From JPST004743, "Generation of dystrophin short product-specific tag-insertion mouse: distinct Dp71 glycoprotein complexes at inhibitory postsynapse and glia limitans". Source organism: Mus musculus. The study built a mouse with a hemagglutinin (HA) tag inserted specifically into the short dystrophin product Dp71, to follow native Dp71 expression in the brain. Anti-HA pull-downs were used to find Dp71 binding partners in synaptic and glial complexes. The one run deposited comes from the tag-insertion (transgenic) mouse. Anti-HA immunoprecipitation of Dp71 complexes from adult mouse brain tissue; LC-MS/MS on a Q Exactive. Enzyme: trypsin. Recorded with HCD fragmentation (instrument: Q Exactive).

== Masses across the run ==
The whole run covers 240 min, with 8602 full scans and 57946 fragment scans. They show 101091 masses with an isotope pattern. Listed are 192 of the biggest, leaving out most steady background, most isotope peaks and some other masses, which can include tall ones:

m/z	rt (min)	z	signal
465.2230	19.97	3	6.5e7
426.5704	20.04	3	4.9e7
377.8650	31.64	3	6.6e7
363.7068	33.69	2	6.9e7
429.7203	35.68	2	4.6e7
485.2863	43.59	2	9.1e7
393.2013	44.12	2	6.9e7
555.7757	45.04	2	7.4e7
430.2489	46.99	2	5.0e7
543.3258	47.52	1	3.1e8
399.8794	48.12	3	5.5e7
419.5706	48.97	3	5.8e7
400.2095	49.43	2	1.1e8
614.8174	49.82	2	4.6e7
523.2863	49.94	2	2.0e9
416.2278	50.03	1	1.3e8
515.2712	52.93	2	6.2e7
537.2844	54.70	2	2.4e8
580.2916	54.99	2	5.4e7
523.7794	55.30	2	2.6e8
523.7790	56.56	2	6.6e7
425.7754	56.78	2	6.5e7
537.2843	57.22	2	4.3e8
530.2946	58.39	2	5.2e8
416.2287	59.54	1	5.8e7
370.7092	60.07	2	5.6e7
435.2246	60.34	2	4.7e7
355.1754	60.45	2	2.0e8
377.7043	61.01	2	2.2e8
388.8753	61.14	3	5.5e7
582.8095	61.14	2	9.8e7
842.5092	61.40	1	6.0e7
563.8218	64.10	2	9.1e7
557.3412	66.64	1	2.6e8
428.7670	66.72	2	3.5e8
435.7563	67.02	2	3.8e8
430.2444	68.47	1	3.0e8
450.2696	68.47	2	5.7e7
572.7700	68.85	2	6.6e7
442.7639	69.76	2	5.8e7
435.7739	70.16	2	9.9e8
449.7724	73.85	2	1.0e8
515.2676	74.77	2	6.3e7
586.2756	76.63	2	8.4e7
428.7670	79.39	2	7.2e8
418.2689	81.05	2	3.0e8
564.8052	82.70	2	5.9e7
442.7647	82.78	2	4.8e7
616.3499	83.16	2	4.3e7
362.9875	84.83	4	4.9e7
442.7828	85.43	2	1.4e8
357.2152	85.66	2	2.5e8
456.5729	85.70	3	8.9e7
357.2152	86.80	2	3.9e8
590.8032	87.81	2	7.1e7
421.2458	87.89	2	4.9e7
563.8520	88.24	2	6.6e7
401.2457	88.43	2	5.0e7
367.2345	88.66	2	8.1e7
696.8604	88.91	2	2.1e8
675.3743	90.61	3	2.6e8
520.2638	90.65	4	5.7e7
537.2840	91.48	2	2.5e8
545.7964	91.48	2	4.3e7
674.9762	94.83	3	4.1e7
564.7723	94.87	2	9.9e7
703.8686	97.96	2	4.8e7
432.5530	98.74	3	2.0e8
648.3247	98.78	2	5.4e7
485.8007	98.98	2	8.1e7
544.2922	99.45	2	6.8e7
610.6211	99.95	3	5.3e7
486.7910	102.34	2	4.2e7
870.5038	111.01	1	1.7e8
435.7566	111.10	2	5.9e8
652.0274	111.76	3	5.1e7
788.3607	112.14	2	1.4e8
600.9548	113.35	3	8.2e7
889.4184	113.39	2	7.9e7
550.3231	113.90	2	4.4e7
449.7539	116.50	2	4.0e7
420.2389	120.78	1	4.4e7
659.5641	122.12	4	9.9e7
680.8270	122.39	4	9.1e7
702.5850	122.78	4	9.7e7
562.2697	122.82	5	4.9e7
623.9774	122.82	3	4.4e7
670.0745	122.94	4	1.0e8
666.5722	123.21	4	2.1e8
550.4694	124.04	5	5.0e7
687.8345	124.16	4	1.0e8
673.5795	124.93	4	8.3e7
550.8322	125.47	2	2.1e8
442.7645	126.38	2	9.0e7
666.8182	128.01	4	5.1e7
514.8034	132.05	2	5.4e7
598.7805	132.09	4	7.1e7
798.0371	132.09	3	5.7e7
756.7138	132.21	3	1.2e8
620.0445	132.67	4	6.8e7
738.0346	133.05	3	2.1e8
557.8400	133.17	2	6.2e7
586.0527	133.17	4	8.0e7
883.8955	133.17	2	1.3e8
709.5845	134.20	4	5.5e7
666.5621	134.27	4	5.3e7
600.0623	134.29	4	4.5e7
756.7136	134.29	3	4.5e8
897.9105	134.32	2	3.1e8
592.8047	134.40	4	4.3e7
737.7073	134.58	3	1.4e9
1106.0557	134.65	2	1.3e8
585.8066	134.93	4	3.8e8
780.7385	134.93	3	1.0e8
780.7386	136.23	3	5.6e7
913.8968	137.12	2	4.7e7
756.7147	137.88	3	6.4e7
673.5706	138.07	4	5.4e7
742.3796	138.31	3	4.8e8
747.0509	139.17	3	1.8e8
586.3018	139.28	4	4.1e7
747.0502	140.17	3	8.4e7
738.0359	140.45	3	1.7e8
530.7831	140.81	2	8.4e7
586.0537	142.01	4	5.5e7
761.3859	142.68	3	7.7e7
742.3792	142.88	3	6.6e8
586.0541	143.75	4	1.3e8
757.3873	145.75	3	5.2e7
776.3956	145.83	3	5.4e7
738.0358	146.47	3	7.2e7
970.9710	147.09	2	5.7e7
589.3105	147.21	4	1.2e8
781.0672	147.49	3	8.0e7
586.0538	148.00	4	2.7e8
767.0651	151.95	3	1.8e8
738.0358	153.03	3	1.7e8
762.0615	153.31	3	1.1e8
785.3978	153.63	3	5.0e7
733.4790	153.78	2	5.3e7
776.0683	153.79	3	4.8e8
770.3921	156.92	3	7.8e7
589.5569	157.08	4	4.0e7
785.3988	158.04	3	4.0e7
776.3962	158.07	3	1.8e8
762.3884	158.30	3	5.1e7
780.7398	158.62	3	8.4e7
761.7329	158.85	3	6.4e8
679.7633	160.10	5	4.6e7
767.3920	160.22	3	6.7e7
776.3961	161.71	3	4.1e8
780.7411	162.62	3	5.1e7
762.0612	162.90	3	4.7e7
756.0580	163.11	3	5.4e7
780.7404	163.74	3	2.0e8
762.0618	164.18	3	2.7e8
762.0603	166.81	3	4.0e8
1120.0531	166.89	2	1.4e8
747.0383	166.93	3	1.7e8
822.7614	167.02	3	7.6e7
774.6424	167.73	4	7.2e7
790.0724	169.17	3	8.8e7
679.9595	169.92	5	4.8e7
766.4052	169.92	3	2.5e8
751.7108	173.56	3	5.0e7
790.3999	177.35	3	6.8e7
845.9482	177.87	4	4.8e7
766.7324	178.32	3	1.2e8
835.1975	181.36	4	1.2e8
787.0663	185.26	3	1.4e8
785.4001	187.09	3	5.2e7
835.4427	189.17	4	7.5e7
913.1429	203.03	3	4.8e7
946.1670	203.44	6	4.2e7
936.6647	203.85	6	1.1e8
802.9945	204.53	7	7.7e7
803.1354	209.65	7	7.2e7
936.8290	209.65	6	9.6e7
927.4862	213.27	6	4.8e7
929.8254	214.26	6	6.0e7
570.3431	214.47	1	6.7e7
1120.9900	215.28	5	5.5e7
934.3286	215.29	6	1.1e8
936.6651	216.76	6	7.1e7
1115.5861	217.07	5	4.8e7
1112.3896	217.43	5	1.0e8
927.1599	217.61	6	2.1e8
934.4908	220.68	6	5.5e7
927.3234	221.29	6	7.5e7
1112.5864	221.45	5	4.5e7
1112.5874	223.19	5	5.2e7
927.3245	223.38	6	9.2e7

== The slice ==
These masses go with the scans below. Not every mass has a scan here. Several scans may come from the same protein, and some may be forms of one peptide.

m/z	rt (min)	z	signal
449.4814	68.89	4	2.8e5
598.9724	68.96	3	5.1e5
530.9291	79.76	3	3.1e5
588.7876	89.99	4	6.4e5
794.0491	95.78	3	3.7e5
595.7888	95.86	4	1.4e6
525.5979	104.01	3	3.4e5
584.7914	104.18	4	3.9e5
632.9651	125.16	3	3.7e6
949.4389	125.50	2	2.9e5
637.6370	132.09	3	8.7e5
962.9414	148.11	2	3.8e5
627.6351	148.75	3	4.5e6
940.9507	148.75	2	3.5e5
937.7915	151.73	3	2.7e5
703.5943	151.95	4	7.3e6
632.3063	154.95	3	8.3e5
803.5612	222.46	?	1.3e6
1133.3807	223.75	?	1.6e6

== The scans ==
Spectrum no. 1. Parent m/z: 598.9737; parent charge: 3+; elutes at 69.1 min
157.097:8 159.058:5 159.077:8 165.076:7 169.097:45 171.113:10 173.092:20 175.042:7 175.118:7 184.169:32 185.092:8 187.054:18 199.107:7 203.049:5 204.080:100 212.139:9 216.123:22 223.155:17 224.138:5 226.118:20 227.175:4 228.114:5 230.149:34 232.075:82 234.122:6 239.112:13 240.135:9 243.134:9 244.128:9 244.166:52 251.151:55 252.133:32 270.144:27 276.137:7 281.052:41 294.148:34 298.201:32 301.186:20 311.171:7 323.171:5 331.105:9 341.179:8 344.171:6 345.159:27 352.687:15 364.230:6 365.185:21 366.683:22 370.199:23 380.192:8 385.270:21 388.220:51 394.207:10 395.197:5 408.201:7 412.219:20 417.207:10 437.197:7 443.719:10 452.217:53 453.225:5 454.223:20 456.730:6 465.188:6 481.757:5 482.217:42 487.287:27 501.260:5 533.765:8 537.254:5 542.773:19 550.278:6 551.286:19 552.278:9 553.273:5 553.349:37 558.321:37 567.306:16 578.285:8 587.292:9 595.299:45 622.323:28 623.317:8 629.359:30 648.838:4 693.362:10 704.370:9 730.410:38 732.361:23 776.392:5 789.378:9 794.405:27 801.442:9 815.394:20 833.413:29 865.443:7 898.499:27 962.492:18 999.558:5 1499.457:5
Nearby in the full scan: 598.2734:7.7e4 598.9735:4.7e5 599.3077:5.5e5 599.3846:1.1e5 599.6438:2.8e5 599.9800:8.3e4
Ion assignments: 294.148 [y2 +M[+15.9949]K] | 365.185 [y3 +A] | 452.217 [y4 +S] | 551.286 [y5 +V] | 622.323 [y6 +A] | 693.362 [y7 +A] | 794.405 [y8 +T] | 865.443 [y9 +A] | 962.492 [y10 +P] | 232.075 [b2 +C[+57.0215]A] | 345.159 [b3 +I] | 482.217 [b4 +H] | 595.299 [b5 +L] | 732.361 [b6 +H] | 366.683 [b6^2+] | 833.413 [b7 +T] | 417.207 [b7^2+] | 587.292 [b11^2+] | 230.149 [y2-CH4SO] | 276.137 [y2-H2O] | 301.186 [y3-CH4SO] | 388.220 [y4-CH4SO] | 487.287 [y5-CH4SO] | 558.321 [y6-CH4SO] | 629.359 [y7-CH4SO] | 730.410 [y8-CH4SO] | 776.392 [y8-H2O] | 801.442 [y9-CH4SO] | 898.499 [y10-CH4SO] | 648.838 [y13-NH3^2+] | 815.394 [b7-H2O] | 408.201 [b7-H2O^2+] | 456.730 [b8-H2O^2+] | 542.773 [b10-H2O^2+] | 578.285 [b11-H2O^2+] | 204.080 [a2] | 454.223 [a4] | 567.306 [a5] | 704.370 [a6] | 226.118 [internal ATA-H2O] | 244.128 [internal ATA] | 252.133 [internal TPA-H2O] | 270.144 [internal TPA] | 341.179 [internal PATA] | 412.219 [internal PATAA]
Assignment: C[+57.0215]AIHLHTPATAAVSAM[+15.9949]K
Confidence: 99%

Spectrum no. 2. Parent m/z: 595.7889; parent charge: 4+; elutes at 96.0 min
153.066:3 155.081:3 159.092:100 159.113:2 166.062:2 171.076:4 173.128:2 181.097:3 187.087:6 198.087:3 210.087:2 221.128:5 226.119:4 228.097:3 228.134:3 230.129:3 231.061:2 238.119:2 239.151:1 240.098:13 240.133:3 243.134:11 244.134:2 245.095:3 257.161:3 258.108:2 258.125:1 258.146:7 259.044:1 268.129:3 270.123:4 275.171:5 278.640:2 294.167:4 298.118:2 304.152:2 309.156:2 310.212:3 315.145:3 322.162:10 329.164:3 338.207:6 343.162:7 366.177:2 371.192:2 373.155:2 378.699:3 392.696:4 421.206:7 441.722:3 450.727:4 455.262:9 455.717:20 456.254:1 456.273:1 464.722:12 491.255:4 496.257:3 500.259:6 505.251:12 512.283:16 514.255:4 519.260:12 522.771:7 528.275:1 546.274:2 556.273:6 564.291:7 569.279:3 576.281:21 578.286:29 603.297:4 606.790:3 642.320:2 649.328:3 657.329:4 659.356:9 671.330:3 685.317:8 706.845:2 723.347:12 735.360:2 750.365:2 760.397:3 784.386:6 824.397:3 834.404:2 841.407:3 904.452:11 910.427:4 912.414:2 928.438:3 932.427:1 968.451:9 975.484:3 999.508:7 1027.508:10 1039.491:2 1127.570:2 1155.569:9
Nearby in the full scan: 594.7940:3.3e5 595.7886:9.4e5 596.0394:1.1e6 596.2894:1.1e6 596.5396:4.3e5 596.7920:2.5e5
Ion assignments: 275.171 [y2 +QK] | 519.260 [y4 +PM[+15.9949]] | 576.281 [y5 +G] | 723.347 [y6 +F] | 824.397 [y7 +T] | 968.451 [y9 +GS] | 1039.491 [y10 +A] | 166.062 [b1 +[+27.9949]-H] | 322.162 [b2 +R] | 556.273 [b4 +PH] | 278.640 [b4^2+] | 685.317 [b5 +E] | 343.162 [b5^2+] | 784.386 [b6 +V] | 392.696 [b6^2+] | 841.407 [b7 +G] | 421.206 [b7^2+] | 928.438 [b8 +S] | 464.722 [b8^2+] | 1027.508 [b9 +V] | 514.255 [b9^2+] | 1155.569 [b10 +Q] | 578.286 [b10^2+] | 671.330 [b11^2+ +W] | 706.845 [b12^2+ +A] | 735.360 [b13^2+ +G] | 257.161 [y2-H2O] | 258.146 [y2-NH3] | 455.262 [y4-CH4SO] | 512.283 [y5-CH4SO] | 659.356 [y6-CH4SO] | 760.397 [y7-CH4SO] | 904.452 [y9-CH4SO] | 975.484 [y10-CH4SO] | 304.152 [b2-H2O] | 910.427 [b8-H2O] | 455.717 [b8-H2O^2+] | 505.251 [b9-H2O^2+] | 569.279 [b10-H2O^2+] | 294.167 [a2] | 528.275 [a4] | 999.508 [a9] | 1127.570 [a10] | 155.081 [internal GP] | 228.134 [internal VQ] | 230.129 [internal WA-CO] | 245.095 [internal PM[+15.9949]] | 258.125 [internal WA] | 315.145 [internal QW] | 366.177 [internal HEV] | 373.155 [internal PM[+15.9949]Q] | 159.092 [W immonium]
Assignment: [+27.9949]-HRPHEVGSVQWAGSTFGPM[+15.9949]QK
Confidence: 80%

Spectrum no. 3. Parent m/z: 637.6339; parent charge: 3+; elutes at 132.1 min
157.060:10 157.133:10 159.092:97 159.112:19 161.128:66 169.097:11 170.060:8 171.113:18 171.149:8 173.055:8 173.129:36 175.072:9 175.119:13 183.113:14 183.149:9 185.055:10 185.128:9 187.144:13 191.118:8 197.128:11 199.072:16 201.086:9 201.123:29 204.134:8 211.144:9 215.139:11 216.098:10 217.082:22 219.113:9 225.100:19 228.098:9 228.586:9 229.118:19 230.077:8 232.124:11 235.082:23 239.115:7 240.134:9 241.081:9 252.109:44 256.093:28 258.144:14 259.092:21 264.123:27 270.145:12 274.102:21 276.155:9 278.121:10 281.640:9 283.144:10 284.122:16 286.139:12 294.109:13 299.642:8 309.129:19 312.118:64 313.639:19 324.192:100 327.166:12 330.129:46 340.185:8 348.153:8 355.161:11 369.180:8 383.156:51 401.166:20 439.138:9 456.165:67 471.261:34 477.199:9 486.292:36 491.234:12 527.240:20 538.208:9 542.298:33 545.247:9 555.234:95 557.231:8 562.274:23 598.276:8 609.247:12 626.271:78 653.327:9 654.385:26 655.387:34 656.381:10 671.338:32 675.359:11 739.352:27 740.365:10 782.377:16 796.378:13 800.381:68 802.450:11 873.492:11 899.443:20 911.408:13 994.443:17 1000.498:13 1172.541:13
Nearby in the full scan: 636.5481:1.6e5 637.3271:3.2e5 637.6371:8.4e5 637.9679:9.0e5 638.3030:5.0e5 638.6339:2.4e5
Ion assignments: nothing assigned
Assignment: unassigned

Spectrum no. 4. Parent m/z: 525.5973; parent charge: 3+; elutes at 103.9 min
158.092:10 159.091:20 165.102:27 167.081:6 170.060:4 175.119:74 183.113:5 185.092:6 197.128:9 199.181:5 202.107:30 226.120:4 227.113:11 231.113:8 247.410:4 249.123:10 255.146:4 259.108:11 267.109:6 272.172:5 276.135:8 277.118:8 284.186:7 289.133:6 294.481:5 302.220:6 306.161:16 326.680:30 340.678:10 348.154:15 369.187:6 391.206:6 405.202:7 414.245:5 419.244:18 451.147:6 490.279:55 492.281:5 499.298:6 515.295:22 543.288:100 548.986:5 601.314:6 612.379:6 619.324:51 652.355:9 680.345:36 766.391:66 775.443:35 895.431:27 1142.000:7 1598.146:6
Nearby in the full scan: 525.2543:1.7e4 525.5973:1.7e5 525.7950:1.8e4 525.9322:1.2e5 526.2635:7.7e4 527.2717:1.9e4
Ion assignments: 175.119 [y1 +R] | 306.161 [y2 +M] | 419.244 [y3 +L] | 490.279 [y4 +A] | 619.324 [y5 +E] | 766.391 [y6 +F] | 895.431 [y7 +E] | 414.245 [b4] | 543.288 [b5 +E] | 680.345 [b6 +H] | 340.678 [b6^2+] | 405.202 [b7^2+ +E] | 158.092 [y1-NH3] | 289.133 [y2-NH3] | 601.314 [y5-H2O] | 227.113 [b2-NH3] | 515.295 [a5] | 652.355 [a6] | 249.123 [internal EF-CO] | 259.108 [internal EF-H2O] | 267.109 [internal EH] | 277.118 [internal EF] | 348.154 [internal FEA]
Assignment: SRLGEHEFEALMR
Confidence: 99%

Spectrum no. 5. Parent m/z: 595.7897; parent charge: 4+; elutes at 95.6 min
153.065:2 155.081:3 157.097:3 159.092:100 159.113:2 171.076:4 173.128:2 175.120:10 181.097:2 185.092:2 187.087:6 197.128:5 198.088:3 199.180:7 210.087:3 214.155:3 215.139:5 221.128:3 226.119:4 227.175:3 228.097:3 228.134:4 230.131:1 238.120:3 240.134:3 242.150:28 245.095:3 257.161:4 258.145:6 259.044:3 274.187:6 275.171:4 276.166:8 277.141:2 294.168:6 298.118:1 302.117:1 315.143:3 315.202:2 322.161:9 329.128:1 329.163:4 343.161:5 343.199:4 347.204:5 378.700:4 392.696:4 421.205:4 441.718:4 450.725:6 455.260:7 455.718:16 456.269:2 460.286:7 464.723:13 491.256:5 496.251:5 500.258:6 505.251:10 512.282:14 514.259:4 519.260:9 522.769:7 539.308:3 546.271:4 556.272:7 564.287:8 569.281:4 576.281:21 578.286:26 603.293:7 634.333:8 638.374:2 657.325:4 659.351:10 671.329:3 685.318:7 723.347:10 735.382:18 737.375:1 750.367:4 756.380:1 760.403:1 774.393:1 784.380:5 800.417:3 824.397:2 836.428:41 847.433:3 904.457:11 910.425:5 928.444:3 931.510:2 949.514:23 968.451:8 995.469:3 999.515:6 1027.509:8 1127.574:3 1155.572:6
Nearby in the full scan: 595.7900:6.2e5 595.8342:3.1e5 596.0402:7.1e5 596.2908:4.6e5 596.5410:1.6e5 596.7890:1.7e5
Ion assignments: 275.171 [y2 +QK] | 519.260 [y4 +PM[+15.9949]] | 576.281 [y5 +G] | 723.347 [y6 +F] | 824.397 [y7 +T] | 968.451 [y9 +GS] | 322.161 [b2 +[+27.9949]-HR] | 556.272 [b4 +PH] | 685.318 [b5 +E] | 343.161 [b5^2+] | 784.380 [b6 +V] | 392.696 [b6^2+] | 421.205 [b7^2+ +G] | 928.444 [b8 +S] | 464.723 [b8^2+] | 1027.509 [b9 +V] | 514.259 [b9^2+] | 1155.572 [b10 +Q] | 578.286 [b10^2+] | 671.329 [b11^2+ +W] | 257.161 [y2-H2O] | 258.145 [y2-NH3] | 455.260 [y4-CH4SO] | 512.282 [y5-CH4SO] | 659.351 [y6-CH4SO] | 760.403 [y7-CH4SO] | 847.433 [y8-CH4SO] | 904.457 [y9-CH4SO] | 910.425 [b8-H2O] | 455.718 [b8-H2O^2+] | 505.251 [b9-H2O^2+] | 569.281 [b10-H2O^2+] | 294.168 [a2] | 657.325 [a5] | 999.515 [a9] | 1127.574 [a10] | 155.081 [internal GP] | 157.097 [internal VG] | 228.134 [internal VQ] | 245.095 [internal PM[+15.9949]] | 302.117 [internal GPM[+15.9949]] | 315.143 [internal QW] | 343.199 [internal VGSV] | 159.092 [W immonium]
Assignment: [+27.9949]-HRPHEVGSVQWAGSTFGPM[+15.9949]QK
Confidence: 65%

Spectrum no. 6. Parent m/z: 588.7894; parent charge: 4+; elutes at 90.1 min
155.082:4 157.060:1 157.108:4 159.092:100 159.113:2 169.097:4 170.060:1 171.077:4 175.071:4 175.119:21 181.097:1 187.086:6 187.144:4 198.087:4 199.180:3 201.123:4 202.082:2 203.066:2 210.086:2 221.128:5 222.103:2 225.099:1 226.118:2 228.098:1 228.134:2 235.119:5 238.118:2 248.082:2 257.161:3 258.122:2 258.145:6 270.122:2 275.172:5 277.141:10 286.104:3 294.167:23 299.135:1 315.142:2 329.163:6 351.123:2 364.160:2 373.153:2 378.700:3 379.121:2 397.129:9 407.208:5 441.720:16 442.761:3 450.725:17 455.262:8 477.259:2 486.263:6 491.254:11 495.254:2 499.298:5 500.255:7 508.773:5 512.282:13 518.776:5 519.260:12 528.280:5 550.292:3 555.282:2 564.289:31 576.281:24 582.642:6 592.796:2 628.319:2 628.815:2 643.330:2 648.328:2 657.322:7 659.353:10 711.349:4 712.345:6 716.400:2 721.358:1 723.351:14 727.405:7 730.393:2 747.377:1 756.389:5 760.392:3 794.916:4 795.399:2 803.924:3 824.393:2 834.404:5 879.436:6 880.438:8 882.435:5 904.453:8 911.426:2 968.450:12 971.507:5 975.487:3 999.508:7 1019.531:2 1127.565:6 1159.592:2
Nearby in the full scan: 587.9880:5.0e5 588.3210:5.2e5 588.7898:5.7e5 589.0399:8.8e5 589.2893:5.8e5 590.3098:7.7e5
Ion assignments: 275.172 [y2 +QK] | 519.260 [y4 +PM[+15.9949]] | 576.281 [y5 +G] | 723.351 [y6 +F] | 824.393 [y7 +T] | 911.426 [y8 +S] | 968.450 [y9 +G] | 294.167 [b2 +HR] | 528.280 [b4 +PH] | 657.322 [b5 +E] | 329.163 [b5^2+] | 756.389 [b6 +V] | 378.700 [b6^2+] | 407.208 [b7^2+ +G] | 450.725 [b8^2+ +S] | 999.508 [b9 +V] | 500.255 [b9^2+] | 1127.565 [b10 +Q] | 564.289 [b10^2+] | 721.358 [b13^2+ +WAG] | 257.161 [y2-H2O] | 258.145 [y2-NH3] | 455.262 [y4-CH4SO] | 512.282 [y5-CH4SO] | 659.353 [y6-CH4SO] | 904.453 [y9-CH4SO] | 975.487 [y10-CH4SO] | 277.141 [b2-NH3] | 795.399 [b7-H2O] | 882.435 [b8-H2O] | 441.720 [b8-H2O^2+] | 491.254 [b9-H2O^2+] | 555.282 [b10-H2O^2+] | 648.328 [b11-H2O^2+] | 712.345 [b13-H2O^2+] | 155.082 [internal GP] | 228.134 [internal VQ] | 235.119 [internal PH] | 258.122 [internal WA] | 364.160 [internal PHE] | 373.153 [internal PM[+15.9949]Q] | 159.092 [W immonium]
Assignment: HRPHEVGSVQWAGSTFGPM[+15.9949]QK
Confidence: 99%
Looks chimeric with: RASALIDRPAPYFER/3 at m/z 587.99, with 175.119 [y1] | 499.298 [b5] | 711.349 [y5] | 727.405 [b7] | 879.436 [y7]

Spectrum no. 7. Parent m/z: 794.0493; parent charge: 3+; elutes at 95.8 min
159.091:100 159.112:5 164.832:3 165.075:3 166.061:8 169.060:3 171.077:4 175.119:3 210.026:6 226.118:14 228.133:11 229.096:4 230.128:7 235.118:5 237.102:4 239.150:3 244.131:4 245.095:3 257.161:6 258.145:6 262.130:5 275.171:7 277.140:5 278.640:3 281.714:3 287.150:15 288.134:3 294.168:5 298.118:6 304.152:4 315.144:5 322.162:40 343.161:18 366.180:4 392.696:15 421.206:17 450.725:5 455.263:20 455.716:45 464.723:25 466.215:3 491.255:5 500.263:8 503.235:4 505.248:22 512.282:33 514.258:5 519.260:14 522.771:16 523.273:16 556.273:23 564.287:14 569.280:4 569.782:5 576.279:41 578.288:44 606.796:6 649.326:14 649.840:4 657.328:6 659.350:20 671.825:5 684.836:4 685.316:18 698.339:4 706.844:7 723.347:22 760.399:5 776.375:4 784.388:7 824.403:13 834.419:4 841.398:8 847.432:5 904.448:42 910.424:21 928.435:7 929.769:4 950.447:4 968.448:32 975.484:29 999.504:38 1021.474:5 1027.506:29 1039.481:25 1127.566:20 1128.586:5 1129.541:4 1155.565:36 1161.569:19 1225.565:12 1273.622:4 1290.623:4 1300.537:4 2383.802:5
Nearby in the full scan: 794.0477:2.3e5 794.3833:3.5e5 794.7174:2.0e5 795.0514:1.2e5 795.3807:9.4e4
Compared with scan 6, the neutral mass is about 28.00 Da heavier. Recurring here: that scan's y2, y4, y5, y6, y7 and y9. Shifted by that mass, divided by the ion's charge: scan 6's b2 to 322.162, b4 to 556.273, b5 to 685.316, b5^2+ to 343.161, b6 to 784.388.
Ion assignments: 275.171 [y2 +QK] | 519.260 [y4 +PM[+15.9949]] | 576.279 [y5 +G] | 723.347 [y6 +F] | 824.403 [y7 +T] | 968.448 [y9 +GS] | 1039.481 [y10 +A] | 1225.565 [y11 +W] | 166.061 [b1 +[+27.9949]-H] | 322.162 [b2 +R] | 556.273 [b4 +PH] | 278.640 [b4^2+] | 685.316 [b5 +E] | 343.161 [b5^2+] | 784.388 [b6 +V] | 392.696 [b6^2+] | 841.398 [b7 +G] | 421.206 [b7^2+] | 928.435 [b8 +S] | 464.723 [b8^2+] | 1027.506 [b9 +V] | 514.258 [b9^2+] | 1155.565 [b10 +Q] | 578.288 [b10^2+] | 706.844 [b12^2+ +WA] | 257.161 [y2-H2O] | 258.145 [y2-NH3] | 455.263 [y4-CH4SO] | 512.282 [y5-CH4SO] | 659.350 [y6-CH4SO] | 760.399 [y7-CH4SO] | 847.432 [y8-CH4SO] | 904.448 [y9-CH4SO] | 950.447 [y9-H2O] | 975.484 [y10-CH4SO] | 1021.474 [y10-H2O] | 1161.569 [y11-CH4SO] | 304.152 [b2-H2O] | 910.424 [b8-H2O] | 455.716 [b8-H2O^2+] | 505.248 [b9-H2O^2+] | 569.280 [b10-H2O^2+] | 698.339 [b12-NH3^2+] | 294.168 [a2] | 999.504 [a9] | 1127.566 [a10] | 226.118 [internal VGS-H2O] | 228.133 [internal VQ] | 235.118 [internal PH] | 244.131 [internal VGS] | 245.095 [internal PM[+15.9949]] | 287.150 [internal QW-CO] | 315.144 [internal QW] | 366.180 [internal HEV] | 159.091 [W immonium] | 569.782 [b10-H2O^2+ 13C]
Assignment: [+27.9949]-HRPHEVGSVQWAGSTFGPM[+15.9949]QK
Confidence: 85%

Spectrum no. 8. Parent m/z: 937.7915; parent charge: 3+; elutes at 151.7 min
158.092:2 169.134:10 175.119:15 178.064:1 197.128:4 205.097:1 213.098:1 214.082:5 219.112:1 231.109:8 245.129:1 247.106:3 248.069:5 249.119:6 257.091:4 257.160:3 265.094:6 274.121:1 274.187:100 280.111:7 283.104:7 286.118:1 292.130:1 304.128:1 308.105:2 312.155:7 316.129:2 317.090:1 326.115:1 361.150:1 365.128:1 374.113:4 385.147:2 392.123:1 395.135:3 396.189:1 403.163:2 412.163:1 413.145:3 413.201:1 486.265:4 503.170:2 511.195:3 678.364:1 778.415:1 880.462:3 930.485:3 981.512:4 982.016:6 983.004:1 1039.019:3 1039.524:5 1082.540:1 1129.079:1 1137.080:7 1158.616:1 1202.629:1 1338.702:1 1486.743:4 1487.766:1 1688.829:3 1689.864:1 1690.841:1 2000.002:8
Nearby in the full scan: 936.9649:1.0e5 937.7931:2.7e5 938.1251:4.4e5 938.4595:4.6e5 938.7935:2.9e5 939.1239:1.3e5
Ion assignments: 175.119 [y1 +R] | 274.187 [y2 +V] | 486.265 [y4 +PD] | 678.364 [y12^2+] | 778.415 [y14^2+ +SL] | 880.462 [y16^2+ +GF] | 981.512 [y18^2+ +TT] | 1039.019 [y19^2+ +D] | 1137.080 [y21^2+ +PV] | 392.123 [b4] | 158.092 [y1-NH3] | 257.160 [y2-NH3] | 930.485 [y8-NH3] | 1338.702 [y12-NH3] | 214.082 [b3-H2O] | 374.113 [b4-H2O] | 169.134 [internal PV-CO] | 197.128 [internal PV] | 205.097 [internal GF] | 245.129 [internal FP] | 248.069 [internal SC[+57.0215]] | 280.111 [internal C[+57.0215]F-CO] | 292.130 [internal GFS] | 308.105 [internal C[+57.0215]F] | 312.155 [internal PVD] | 395.135 [internal SC[+57.0215]F] | 413.201 [internal PVDT] | 982.016 [y18^2+ 13C] | 1039.524 [y19^2+ 13C]
Assignment: GSSC[+57.0215]FPVDTTGFSLHSAIYAARPDVR
Confidence: 90%

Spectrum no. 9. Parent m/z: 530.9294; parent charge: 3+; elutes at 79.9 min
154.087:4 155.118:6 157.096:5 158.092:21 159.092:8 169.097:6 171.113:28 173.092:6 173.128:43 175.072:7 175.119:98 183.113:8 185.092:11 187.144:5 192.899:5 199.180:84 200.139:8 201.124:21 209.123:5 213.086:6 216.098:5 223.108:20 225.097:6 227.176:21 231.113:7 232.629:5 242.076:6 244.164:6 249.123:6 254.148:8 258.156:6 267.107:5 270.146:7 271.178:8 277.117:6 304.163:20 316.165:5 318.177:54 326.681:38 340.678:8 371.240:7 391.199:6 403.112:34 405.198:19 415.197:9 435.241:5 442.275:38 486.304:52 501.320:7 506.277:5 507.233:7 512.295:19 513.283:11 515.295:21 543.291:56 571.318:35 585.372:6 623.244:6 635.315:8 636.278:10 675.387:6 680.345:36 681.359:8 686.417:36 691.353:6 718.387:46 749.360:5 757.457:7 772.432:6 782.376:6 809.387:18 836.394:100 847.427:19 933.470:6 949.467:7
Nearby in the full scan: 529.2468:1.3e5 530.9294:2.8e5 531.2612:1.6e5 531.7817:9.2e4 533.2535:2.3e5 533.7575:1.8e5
Compared with scan 4, the neutral mass is about 16.00 Da heavier. Recurring here: scan 4's b5, b6, b6^2+, b7^2+ and y1. Moved by the same mass: scan 4's y3 to 435.241, y4 to 506.277, y5 to 635.315, y6 to 782.376.
Ion assignments: 175.119 [y1 +R] | 435.241 [y3 +LM[+15.9949]] | 506.277 [y4 +A] | 635.315 [y5 +E] | 782.376 [y6 +F] | 543.291 [b5] | 680.345 [b6 +H] | 340.678 [b6^2+] | 809.387 [b7 +E] | 405.198 [b7^2+] | 158.092 [y1-NH3] | 258.156 [y2-CH4SO] | 371.240 [y3-CH4SO] | 442.275 [y4-CH4SO] | 571.318 [y5-CH4SO] | 718.387 [y6-CH4SO] | 847.427 [y7-CH4SO] | 515.295 [a5]
Assignment: SRLGEHEFEALM[+15.9949]R
Confidence: 99%

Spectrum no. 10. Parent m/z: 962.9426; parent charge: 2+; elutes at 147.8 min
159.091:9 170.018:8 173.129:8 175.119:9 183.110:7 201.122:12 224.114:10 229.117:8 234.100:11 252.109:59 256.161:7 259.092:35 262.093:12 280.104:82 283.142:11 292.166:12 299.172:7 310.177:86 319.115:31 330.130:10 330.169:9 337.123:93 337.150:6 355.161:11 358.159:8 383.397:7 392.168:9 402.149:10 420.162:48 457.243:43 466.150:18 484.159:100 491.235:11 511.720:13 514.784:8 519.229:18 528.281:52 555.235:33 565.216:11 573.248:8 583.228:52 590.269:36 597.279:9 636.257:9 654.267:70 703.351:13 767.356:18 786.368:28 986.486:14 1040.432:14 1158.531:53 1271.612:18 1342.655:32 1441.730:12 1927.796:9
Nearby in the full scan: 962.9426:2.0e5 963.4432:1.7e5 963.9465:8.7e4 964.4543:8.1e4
Ion assignments: 310.177 [y2 +YK] | 457.243 [y3 +F] | 528.281 [y4 +A] | 786.368 [y6 +EE] | 986.486 [y8 +TV] | 1158.531 [y10 +GD] | 1271.612 [y11 +L] | 1342.655 [y12 +A] | 1441.730 [y13 +V] | 280.104 [b2 +[+27.9949]-NH] | 337.123 [b3 +G] | 484.159 [b4 +M[+15.9949]] | 583.228 [b5 +V] | 654.267 [b6 +A] | 767.356 [b7 +L] | 1040.432 [b10 +GDT] | 292.166 [y2-H2O] | 262.093 [b2-H2O] | 319.115 [b3-H2O] | 420.162 [b4-CH4SO] | 466.150 [b4-H2O] | 519.229 [b5-CH4SO] | 565.216 [b5-H2O] | 590.269 [b6-CH4SO] | 636.257 [b6-H2O] | 703.351 [b7-CH4SO] | 511.720 [b10-H2O^2+] | 252.109 [a2] | 555.235 [a5] | 173.129 [internal TV-CO] | 201.122 [internal TV] | 229.117 [internal VE] | 259.092 [internal EE] | 330.130 [internal EEA] | 330.169 [internal TVE] | 358.159 [internal VEE]
Assignment: [+27.9949]-NHGM[+15.9949]VALGDTVEEAFYK
Confidence: 90%

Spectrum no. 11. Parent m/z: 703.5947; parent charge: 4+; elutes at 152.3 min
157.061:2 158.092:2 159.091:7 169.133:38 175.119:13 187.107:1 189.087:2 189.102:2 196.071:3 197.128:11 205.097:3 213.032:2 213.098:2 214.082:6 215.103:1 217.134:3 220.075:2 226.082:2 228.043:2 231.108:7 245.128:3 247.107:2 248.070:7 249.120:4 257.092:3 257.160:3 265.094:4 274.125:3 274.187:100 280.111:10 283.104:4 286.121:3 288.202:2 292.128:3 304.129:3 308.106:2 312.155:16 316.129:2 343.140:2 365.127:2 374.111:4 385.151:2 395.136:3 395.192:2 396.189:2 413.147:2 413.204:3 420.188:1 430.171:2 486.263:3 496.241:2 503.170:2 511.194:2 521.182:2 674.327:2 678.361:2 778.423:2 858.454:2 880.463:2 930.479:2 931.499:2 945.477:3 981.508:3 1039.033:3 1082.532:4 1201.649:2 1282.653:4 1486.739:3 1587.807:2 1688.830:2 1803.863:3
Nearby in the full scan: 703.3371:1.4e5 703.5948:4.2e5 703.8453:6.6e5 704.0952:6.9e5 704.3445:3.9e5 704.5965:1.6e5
Same neutral mass as scan 8, in a different charge state. Recurring here: scan 8's y1, y2, y4, y12^2+, y14^2+, y16^2+, y18^2+ and y19^2+.
Ion assignments: 175.119 [y1 +R] | 274.187 [y2 +V] | 486.263 [y4 +PD] | 678.361 [y12^2+] | 778.423 [y14^2+ +SL] | 880.463 [y16^2+ +GF] | 981.508 [y18^2+ +TT] | 1039.033 [y19^2+ +D] | 158.092 [y1-NH3] | 257.160 [y2-NH3] | 930.479 [y8-NH3] | 1201.649 [y11-NH3] | 214.082 [b3-H2O] | 374.111 [b4-H2O] | 521.182 [b5-H2O] | 169.133 [internal PV-CO] | 187.107 [internal VD-CO] | 197.128 [internal PV] | 205.097 [internal GF] | 215.103 [internal VD] | 217.134 [internal FP-CO] | 220.075 [internal SC[+57.0215]-CO] | 245.128 [internal FP] | 248.070 [internal SC[+57.0215]] | 280.111 [internal C[+57.0215]F-CO] | 292.128 [internal GFS] | 308.106 [internal C[+57.0215]F] | 312.155 [internal PVD] | 395.136 [internal SC[+57.0215]F] | 413.204 [internal PVDT]
Assignment: GSSC[+57.0215]FPVDTTGFSLHSAIYAARPDVR
Confidence: 90%

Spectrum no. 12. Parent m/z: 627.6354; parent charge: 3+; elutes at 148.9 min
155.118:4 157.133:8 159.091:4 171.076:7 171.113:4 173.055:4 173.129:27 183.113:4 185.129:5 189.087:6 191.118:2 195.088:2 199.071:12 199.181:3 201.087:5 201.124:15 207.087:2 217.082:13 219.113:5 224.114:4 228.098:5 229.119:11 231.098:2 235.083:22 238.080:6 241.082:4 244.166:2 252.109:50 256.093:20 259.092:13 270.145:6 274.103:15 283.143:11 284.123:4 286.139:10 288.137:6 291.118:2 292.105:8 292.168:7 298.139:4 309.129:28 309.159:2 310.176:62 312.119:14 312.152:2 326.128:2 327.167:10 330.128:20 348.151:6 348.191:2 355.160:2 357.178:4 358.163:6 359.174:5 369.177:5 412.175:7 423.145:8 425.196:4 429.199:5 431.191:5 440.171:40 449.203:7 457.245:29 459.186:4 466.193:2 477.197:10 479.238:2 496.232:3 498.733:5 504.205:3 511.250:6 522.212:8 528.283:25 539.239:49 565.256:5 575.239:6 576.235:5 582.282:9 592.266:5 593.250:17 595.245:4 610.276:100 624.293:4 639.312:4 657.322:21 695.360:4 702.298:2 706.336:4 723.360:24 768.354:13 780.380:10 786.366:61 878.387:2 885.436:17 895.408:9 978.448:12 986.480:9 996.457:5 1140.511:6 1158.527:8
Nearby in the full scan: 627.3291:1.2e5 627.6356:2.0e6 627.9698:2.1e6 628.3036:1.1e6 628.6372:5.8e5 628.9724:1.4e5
Compared with scan 10, this peptide measures about 43.99 Da lighter. Recurring here: scan 10's y2, y3, y4, y6, y8 and y10. Shifted by that mass: scan 10's b4 to 440.171, b5 to 539.239, b6 to 610.276, b7 to 723.360, b10 to 996.457.
Ion assignments: 310.176 [y2 +YK] | 457.245 [y3 +F] | 528.283 [y4 +A] | 657.322 [y5 +E] | 786.366 [y6 +E] | 885.436 [y7 +V] | 986.480 [y8 +T] | 1158.527 [y10 +GD] | 252.109 [b2 +NH] | 309.129 [b3 +G] | 440.171 [b4 +M] | 539.239 [b5 +V] | 610.276 [b6 +A] | 723.360 [b7 +L] | 780.380 [b8 +G] | 895.408 [b9 +D] | 996.457 [b10 +T] | 498.733 [b10^2+] | 292.168 [y2-H2O] | 511.250 [y4-NH3] | 639.312 [y5-H2O] | 768.354 [y6-H2O] | 1140.511 [y10-H2O] | 235.083 [b2-NH3] | 291.118 [b3-H2O] | 292.105 [b3-NH3] | 423.145 [b4-NH3] | 522.212 [b5-NH3] | 592.266 [b6-H2O] | 593.250 [b6-NH3] | 706.336 [b7-NH3] | 878.387 [b9-NH3] | 978.448 [b10-H2O] | 224.114 [a2] | 412.175 [a4] | 582.282 [a6] | 695.360 [a7] | 157.133 [internal AL-CO] | 171.113 [internal VA] | 173.055 [internal GD] | 173.129 [internal TV-CO] | 183.113 [internal TV-H2O] | 185.129 [internal AL] | 189.087 [internal DT-CO] | 191.118 [internal AF-CO] | 195.088 [internal HG] | 199.071 [internal DT-H2O] | 201.087 [internal EA] | 201.124 [internal TV] | 217.082 [internal DT] | 219.113 [internal AF] | 229.119 [internal VE] | 231.098 [internal EE-CO] | 241.082 [internal EE-H2O] | 256.093 [internal GDT-H2O] | 259.092 [internal EE] | 274.103 [internal GDT] | 286.139 [internal LGD] | 288.137 [internal GMV] | 312.119 [internal EEA-H2O] | 326.128 [internal HGM] | 330.128 [internal EEA] | 357.178 [internal ALGD] | 358.163 [internal VEE] | 359.174 [internal GMVA] | 425.196 [internal HGMV] | 429.199 [internal VEEA] | 477.197 [internal EEAF]
Assignment: NHGMVALGDTVEEAFYK
Confidence: 99%

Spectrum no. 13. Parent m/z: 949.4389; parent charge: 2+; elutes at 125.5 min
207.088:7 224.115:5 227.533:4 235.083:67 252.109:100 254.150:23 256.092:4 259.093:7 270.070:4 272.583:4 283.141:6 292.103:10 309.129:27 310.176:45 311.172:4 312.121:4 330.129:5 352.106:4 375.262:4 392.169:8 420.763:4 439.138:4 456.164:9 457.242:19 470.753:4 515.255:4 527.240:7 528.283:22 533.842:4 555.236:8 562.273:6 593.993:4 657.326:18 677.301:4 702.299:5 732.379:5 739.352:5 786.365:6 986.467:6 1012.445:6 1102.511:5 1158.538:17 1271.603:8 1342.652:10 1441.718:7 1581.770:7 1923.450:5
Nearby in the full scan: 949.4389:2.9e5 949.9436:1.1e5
Ion assignments: 310.176 [y2 +YK] | 457.242 [y3 +F] | 528.283 [y4 +A] | 657.326 [y5 +E] | 786.365 [y6 +E] | 986.467 [y8 +TV] | 1158.538 [y10 +GD] | 1271.603 [y11 +L] | 1342.652 [y12 +A] | 1441.718 [y13 +V] | 252.109 [b2 +NH] | 309.129 [b3 +G] | 456.164 [b4 +M[+15.9949]] | 555.236 [b5 +V] | 739.352 [b7 +AL] | 1012.445 [b10 +GDT] | 1581.770 [y15-CH4SO] | 235.083 [b2-NH3] | 292.103 [b3-NH3] | 392.169 [b4-CH4SO] | 439.138 [b4-NH3] | 562.273 [b6-CH4SO] | 732.379 [b8-CH4SO] | 224.115 [a2] | 527.240 [a5] | 259.093 [internal EE] | 312.121 [internal EEA-H2O] | 330.129 [internal EEA]
Assignment: NHGM[+15.9949]VALGDTVEEAFYK with an M+1 precursor
Confidence: 90%

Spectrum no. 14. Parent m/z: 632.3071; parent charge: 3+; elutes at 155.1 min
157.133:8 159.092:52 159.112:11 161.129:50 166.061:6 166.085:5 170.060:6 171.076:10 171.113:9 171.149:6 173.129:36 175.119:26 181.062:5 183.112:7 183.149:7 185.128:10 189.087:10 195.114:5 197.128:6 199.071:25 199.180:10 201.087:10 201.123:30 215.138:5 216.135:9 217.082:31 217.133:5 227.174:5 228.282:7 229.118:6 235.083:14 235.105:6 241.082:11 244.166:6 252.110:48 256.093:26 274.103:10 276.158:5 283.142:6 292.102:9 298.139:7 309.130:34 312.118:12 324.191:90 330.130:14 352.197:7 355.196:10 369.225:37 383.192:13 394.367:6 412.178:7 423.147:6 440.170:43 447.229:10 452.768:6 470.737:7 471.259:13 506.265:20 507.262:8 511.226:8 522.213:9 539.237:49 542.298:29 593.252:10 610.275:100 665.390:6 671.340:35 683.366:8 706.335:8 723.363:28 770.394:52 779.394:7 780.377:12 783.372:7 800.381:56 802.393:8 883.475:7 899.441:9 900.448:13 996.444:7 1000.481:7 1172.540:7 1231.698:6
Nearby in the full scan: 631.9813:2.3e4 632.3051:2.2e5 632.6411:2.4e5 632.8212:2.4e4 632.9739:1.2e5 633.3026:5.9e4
Ion assignments: nothing assigned
Assignment: no reliable match

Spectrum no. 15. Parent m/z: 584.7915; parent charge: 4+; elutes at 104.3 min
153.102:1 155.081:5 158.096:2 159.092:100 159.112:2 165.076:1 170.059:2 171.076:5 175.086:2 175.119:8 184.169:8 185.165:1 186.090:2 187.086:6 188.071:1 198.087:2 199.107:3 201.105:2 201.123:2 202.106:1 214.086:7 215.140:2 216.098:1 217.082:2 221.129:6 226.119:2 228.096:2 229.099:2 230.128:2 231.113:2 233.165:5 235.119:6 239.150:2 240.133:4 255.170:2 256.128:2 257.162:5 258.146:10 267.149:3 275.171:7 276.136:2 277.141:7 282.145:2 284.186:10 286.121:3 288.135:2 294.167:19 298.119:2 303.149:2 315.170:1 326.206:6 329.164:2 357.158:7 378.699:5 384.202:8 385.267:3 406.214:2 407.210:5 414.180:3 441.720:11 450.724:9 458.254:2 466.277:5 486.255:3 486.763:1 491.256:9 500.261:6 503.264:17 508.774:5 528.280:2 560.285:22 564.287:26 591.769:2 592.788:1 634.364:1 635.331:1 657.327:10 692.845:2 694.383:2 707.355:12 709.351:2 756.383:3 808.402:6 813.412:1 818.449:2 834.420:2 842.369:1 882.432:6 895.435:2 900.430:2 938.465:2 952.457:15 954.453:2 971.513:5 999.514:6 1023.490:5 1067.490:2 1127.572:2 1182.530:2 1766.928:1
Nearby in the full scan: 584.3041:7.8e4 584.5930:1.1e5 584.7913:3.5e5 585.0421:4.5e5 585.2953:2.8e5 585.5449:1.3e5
Relative to scan 6, the neutral mass is about 15.99 Da lighter. Shared peaks include scan 6's b6^2+, b7^2+, b8^2+, b9, b9^2+, b10, b10^2+ and y2. Moved by the same mass: that scan's y4 to 503.264, y5 to 560.285, y6 to 707.355, y7 to 808.402, y8 to 895.435.
Ion assignments: 275.171 [y2 +QK] | 406.214 [y3 +M] | 503.264 [y4 +P] | 560.285 [y5 +G] | 707.355 [y6 +F] | 808.402 [y7 +T] | 895.435 [y8 +S] | 952.457 [y9 +G] | 1023.490 [y10 +A] | 294.167 [b2 +HR] | 528.280 [b4 +PH] | 657.327 [b5 +E] | 329.164 [b5^2+] | 756.383 [b6 +V] | 378.699 [b6^2+] | 813.412 [b7 +G] | 407.210 [b7^2+] | 450.724 [b8^2+ +S] | 999.514 [b9 +V] | 500.261 [b9^2+] | 1127.572 [b10 +Q] | 564.287 [b10^2+] | 692.845 [b12^2+ +WA] | 257.162 [y2-H2O] | 258.146 [y2-NH3] | 277.141 [b2-NH3] | 256.128 [b4-NH3^2+] | 882.432 [b8-H2O] | 441.720 [b8-H2O^2+] | 491.256 [b9-H2O^2+] | 971.513 [a9] | 155.081 [internal GP] | 198.087 [internal AGS-H2O] | 201.105 [internal PM-CO] | 216.098 [internal AGS] | 229.099 [internal PM] | 235.119 [internal PH] | 286.121 [internal GPM] | 357.158 [internal PMQ] | 414.180 [internal GPMQ] | 159.092 [W immonium]
Assignment: HRPHEVGSVQWAGSTFGPMQK
Confidence: 99%

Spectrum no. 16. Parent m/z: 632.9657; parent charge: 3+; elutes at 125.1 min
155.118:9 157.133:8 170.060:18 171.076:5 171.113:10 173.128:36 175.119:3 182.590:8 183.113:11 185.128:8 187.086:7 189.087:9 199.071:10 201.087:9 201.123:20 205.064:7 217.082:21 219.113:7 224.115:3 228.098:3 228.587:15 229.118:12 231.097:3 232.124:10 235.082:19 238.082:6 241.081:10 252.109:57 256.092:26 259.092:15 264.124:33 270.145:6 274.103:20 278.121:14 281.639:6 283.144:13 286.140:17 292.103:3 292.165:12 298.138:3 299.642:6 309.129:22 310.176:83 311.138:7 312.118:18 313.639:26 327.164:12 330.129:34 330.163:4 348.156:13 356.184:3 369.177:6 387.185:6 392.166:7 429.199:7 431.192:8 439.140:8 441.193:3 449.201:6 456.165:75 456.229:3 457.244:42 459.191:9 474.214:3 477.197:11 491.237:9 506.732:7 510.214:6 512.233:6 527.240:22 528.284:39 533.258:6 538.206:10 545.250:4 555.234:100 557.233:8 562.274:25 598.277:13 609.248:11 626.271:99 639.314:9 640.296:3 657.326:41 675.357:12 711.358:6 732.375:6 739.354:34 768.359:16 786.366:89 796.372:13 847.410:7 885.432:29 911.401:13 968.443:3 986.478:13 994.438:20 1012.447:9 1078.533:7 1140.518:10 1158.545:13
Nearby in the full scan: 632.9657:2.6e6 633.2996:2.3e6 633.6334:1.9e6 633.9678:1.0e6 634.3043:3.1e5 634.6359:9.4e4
Relative to scan 12, the neutral mass is about 15.99 Da heavier. Recurring here: scan 12's b3, y2, y3, y4, y5, y6, y7 and y8. Moved by the same mass: that scan's b4 to 456.165, b5 to 555.234, b6 to 626.271, b7 to 739.354, b8 to 796.372.
Ion assignments: 310.176 [y2 +YK] | 457.244 [y3 +F] | 528.284 [y4 +A] | 657.326 [y5 +E] | 786.366 [y6 +E] | 885.432 [y7 +V] | 986.478 [y8 +T] | 252.109 [b2 +NH] | 309.129 [b3 +G] | 456.165 [b4 +M[+15.9949]] | 228.587 [b4^2+] | 555.234 [b5 +V] | 278.121 [b5^2+] | 626.271 [b6 +A] | 313.639 [b6^2+] | 739.354 [b7 +L] | 796.372 [b8 +G] | 911.401 [b9 +D] | 1012.447 [b10 +T] | 506.732 [b10^2+] | 292.165 [y2-H2O] | 639.314 [y5-H2O] | 640.296 [y5-NH3] | 768.359 [y6-H2O] | 1140.518 [y10-H2O] | 235.082 [b2-NH3] | 292.103 [b3-NH3] | 392.166 [b4-CH4SO] | 439.140 [b4-NH3] | 491.237 [b5-CH4SO] | 538.206 [b5-NH3] | 562.274 [b6-CH4SO] | 609.248 [b6-NH3] | 675.357 [b7-CH4SO] | 732.375 [b8-CH4SO] | 847.410 [b9-CH4SO] | 994.438 [b10-H2O] | 224.115 [a2] | 527.240 [a5] | 598.277 [a6] | 711.358 [a7] | 157.133 [internal AL-CO] | 171.113 [internal VA] | 173.128 [internal TV-CO] | 183.113 [internal TV-H2O] | 185.128 [internal AL] | 189.087 [internal DT-CO] | 199.071 [internal DT-H2O] | 201.087 [internal EA] | 201.123 [internal TV] | 205.064 [internal GM[+15.9949]] | 217.082 [internal DT] | 219.113 [internal AF] | 229.118 [internal VE] | 231.097 [internal EE-CO] | 241.081 [internal EE-H2O] | 256.092 [internal GDT-H2O] | 259.092 [internal EE] | 274.103 [internal GDT] | 283.144 [internal FY-CO] | 286.140 [internal LGD] | 311.138 [internal FY] | 312.118 [internal EEA-H2O] | 330.129 [internal EEA] | 330.163 [internal TVE] | 348.156 [internal EAF] | 387.185 [internal LGDT] | 429.199 [internal VEEA] | 441.193 [internal HGM[+15.9949]V] | 477.197 [internal EEAF]
Assignment: NHGM[+15.9949]VALGDTVEEAFYK
Confidence: 99%

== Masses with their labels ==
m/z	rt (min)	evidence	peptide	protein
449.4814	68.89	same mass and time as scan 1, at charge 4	C[+57.0215]AIHLHTPATAAVSAM[+15.9949]K	Add2
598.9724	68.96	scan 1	C[+57.0215]AIHLHTPATAAVSAM[+15.9949]K	Add2
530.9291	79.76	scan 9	SRLGEHEFEALM[+15.9949]R	Add2
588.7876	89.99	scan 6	HRPHEVGSVQWAGSTFGPM[+15.9949]QK	Add2
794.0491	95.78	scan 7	[+27.9949]-HRPHEVGSVQWAGSTFGPM[+15.9949]QK	Add2
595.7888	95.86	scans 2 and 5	[+27.9949]-HRPHEVGSVQWAGSTFGPM[+15.9949]QK (uncertain)	Add2, if the peptide is right
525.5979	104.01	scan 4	SRLGEHEFEALMR	Add2
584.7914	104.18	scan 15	HRPHEVGSVQWAGSTFGPMQK	Add2
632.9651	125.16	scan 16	NHGM[+15.9949]VALGDTVEEAFYK	Add2
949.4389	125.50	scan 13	NHGM[+15.9949]VALGDTVEEAFYK with an M+1 precursor	Add2
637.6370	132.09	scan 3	unlabelled	-
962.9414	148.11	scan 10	[+27.9949]-NHGM[+15.9949]VALGDTVEEAFYK	Add2
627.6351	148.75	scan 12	NHGMVALGDTVEEAFYK	Add2
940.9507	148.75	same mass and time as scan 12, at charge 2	NHGMVALGDTVEEAFYK	Add2
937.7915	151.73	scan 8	GSSC[+57.0215]FPVDTTGFSLHSAIYAARPDVR	Add2
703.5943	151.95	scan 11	GSSC[+57.0215]FPVDTTGFSLHSAIYAARPDVR	Add2
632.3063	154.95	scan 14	unlabelled	-
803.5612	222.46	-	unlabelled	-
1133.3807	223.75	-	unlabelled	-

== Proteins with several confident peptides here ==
- Scans 1, 4, 6, 7, 8, 9, 10, 11, 12, 13, 15 and 16: 5 peptides of Beta-adducin (Add2, Q9QYB8). These scans cover residues 198-240, 289-305 and 337-370 of its 725 residues. Scans 2 and 5 may belong here too.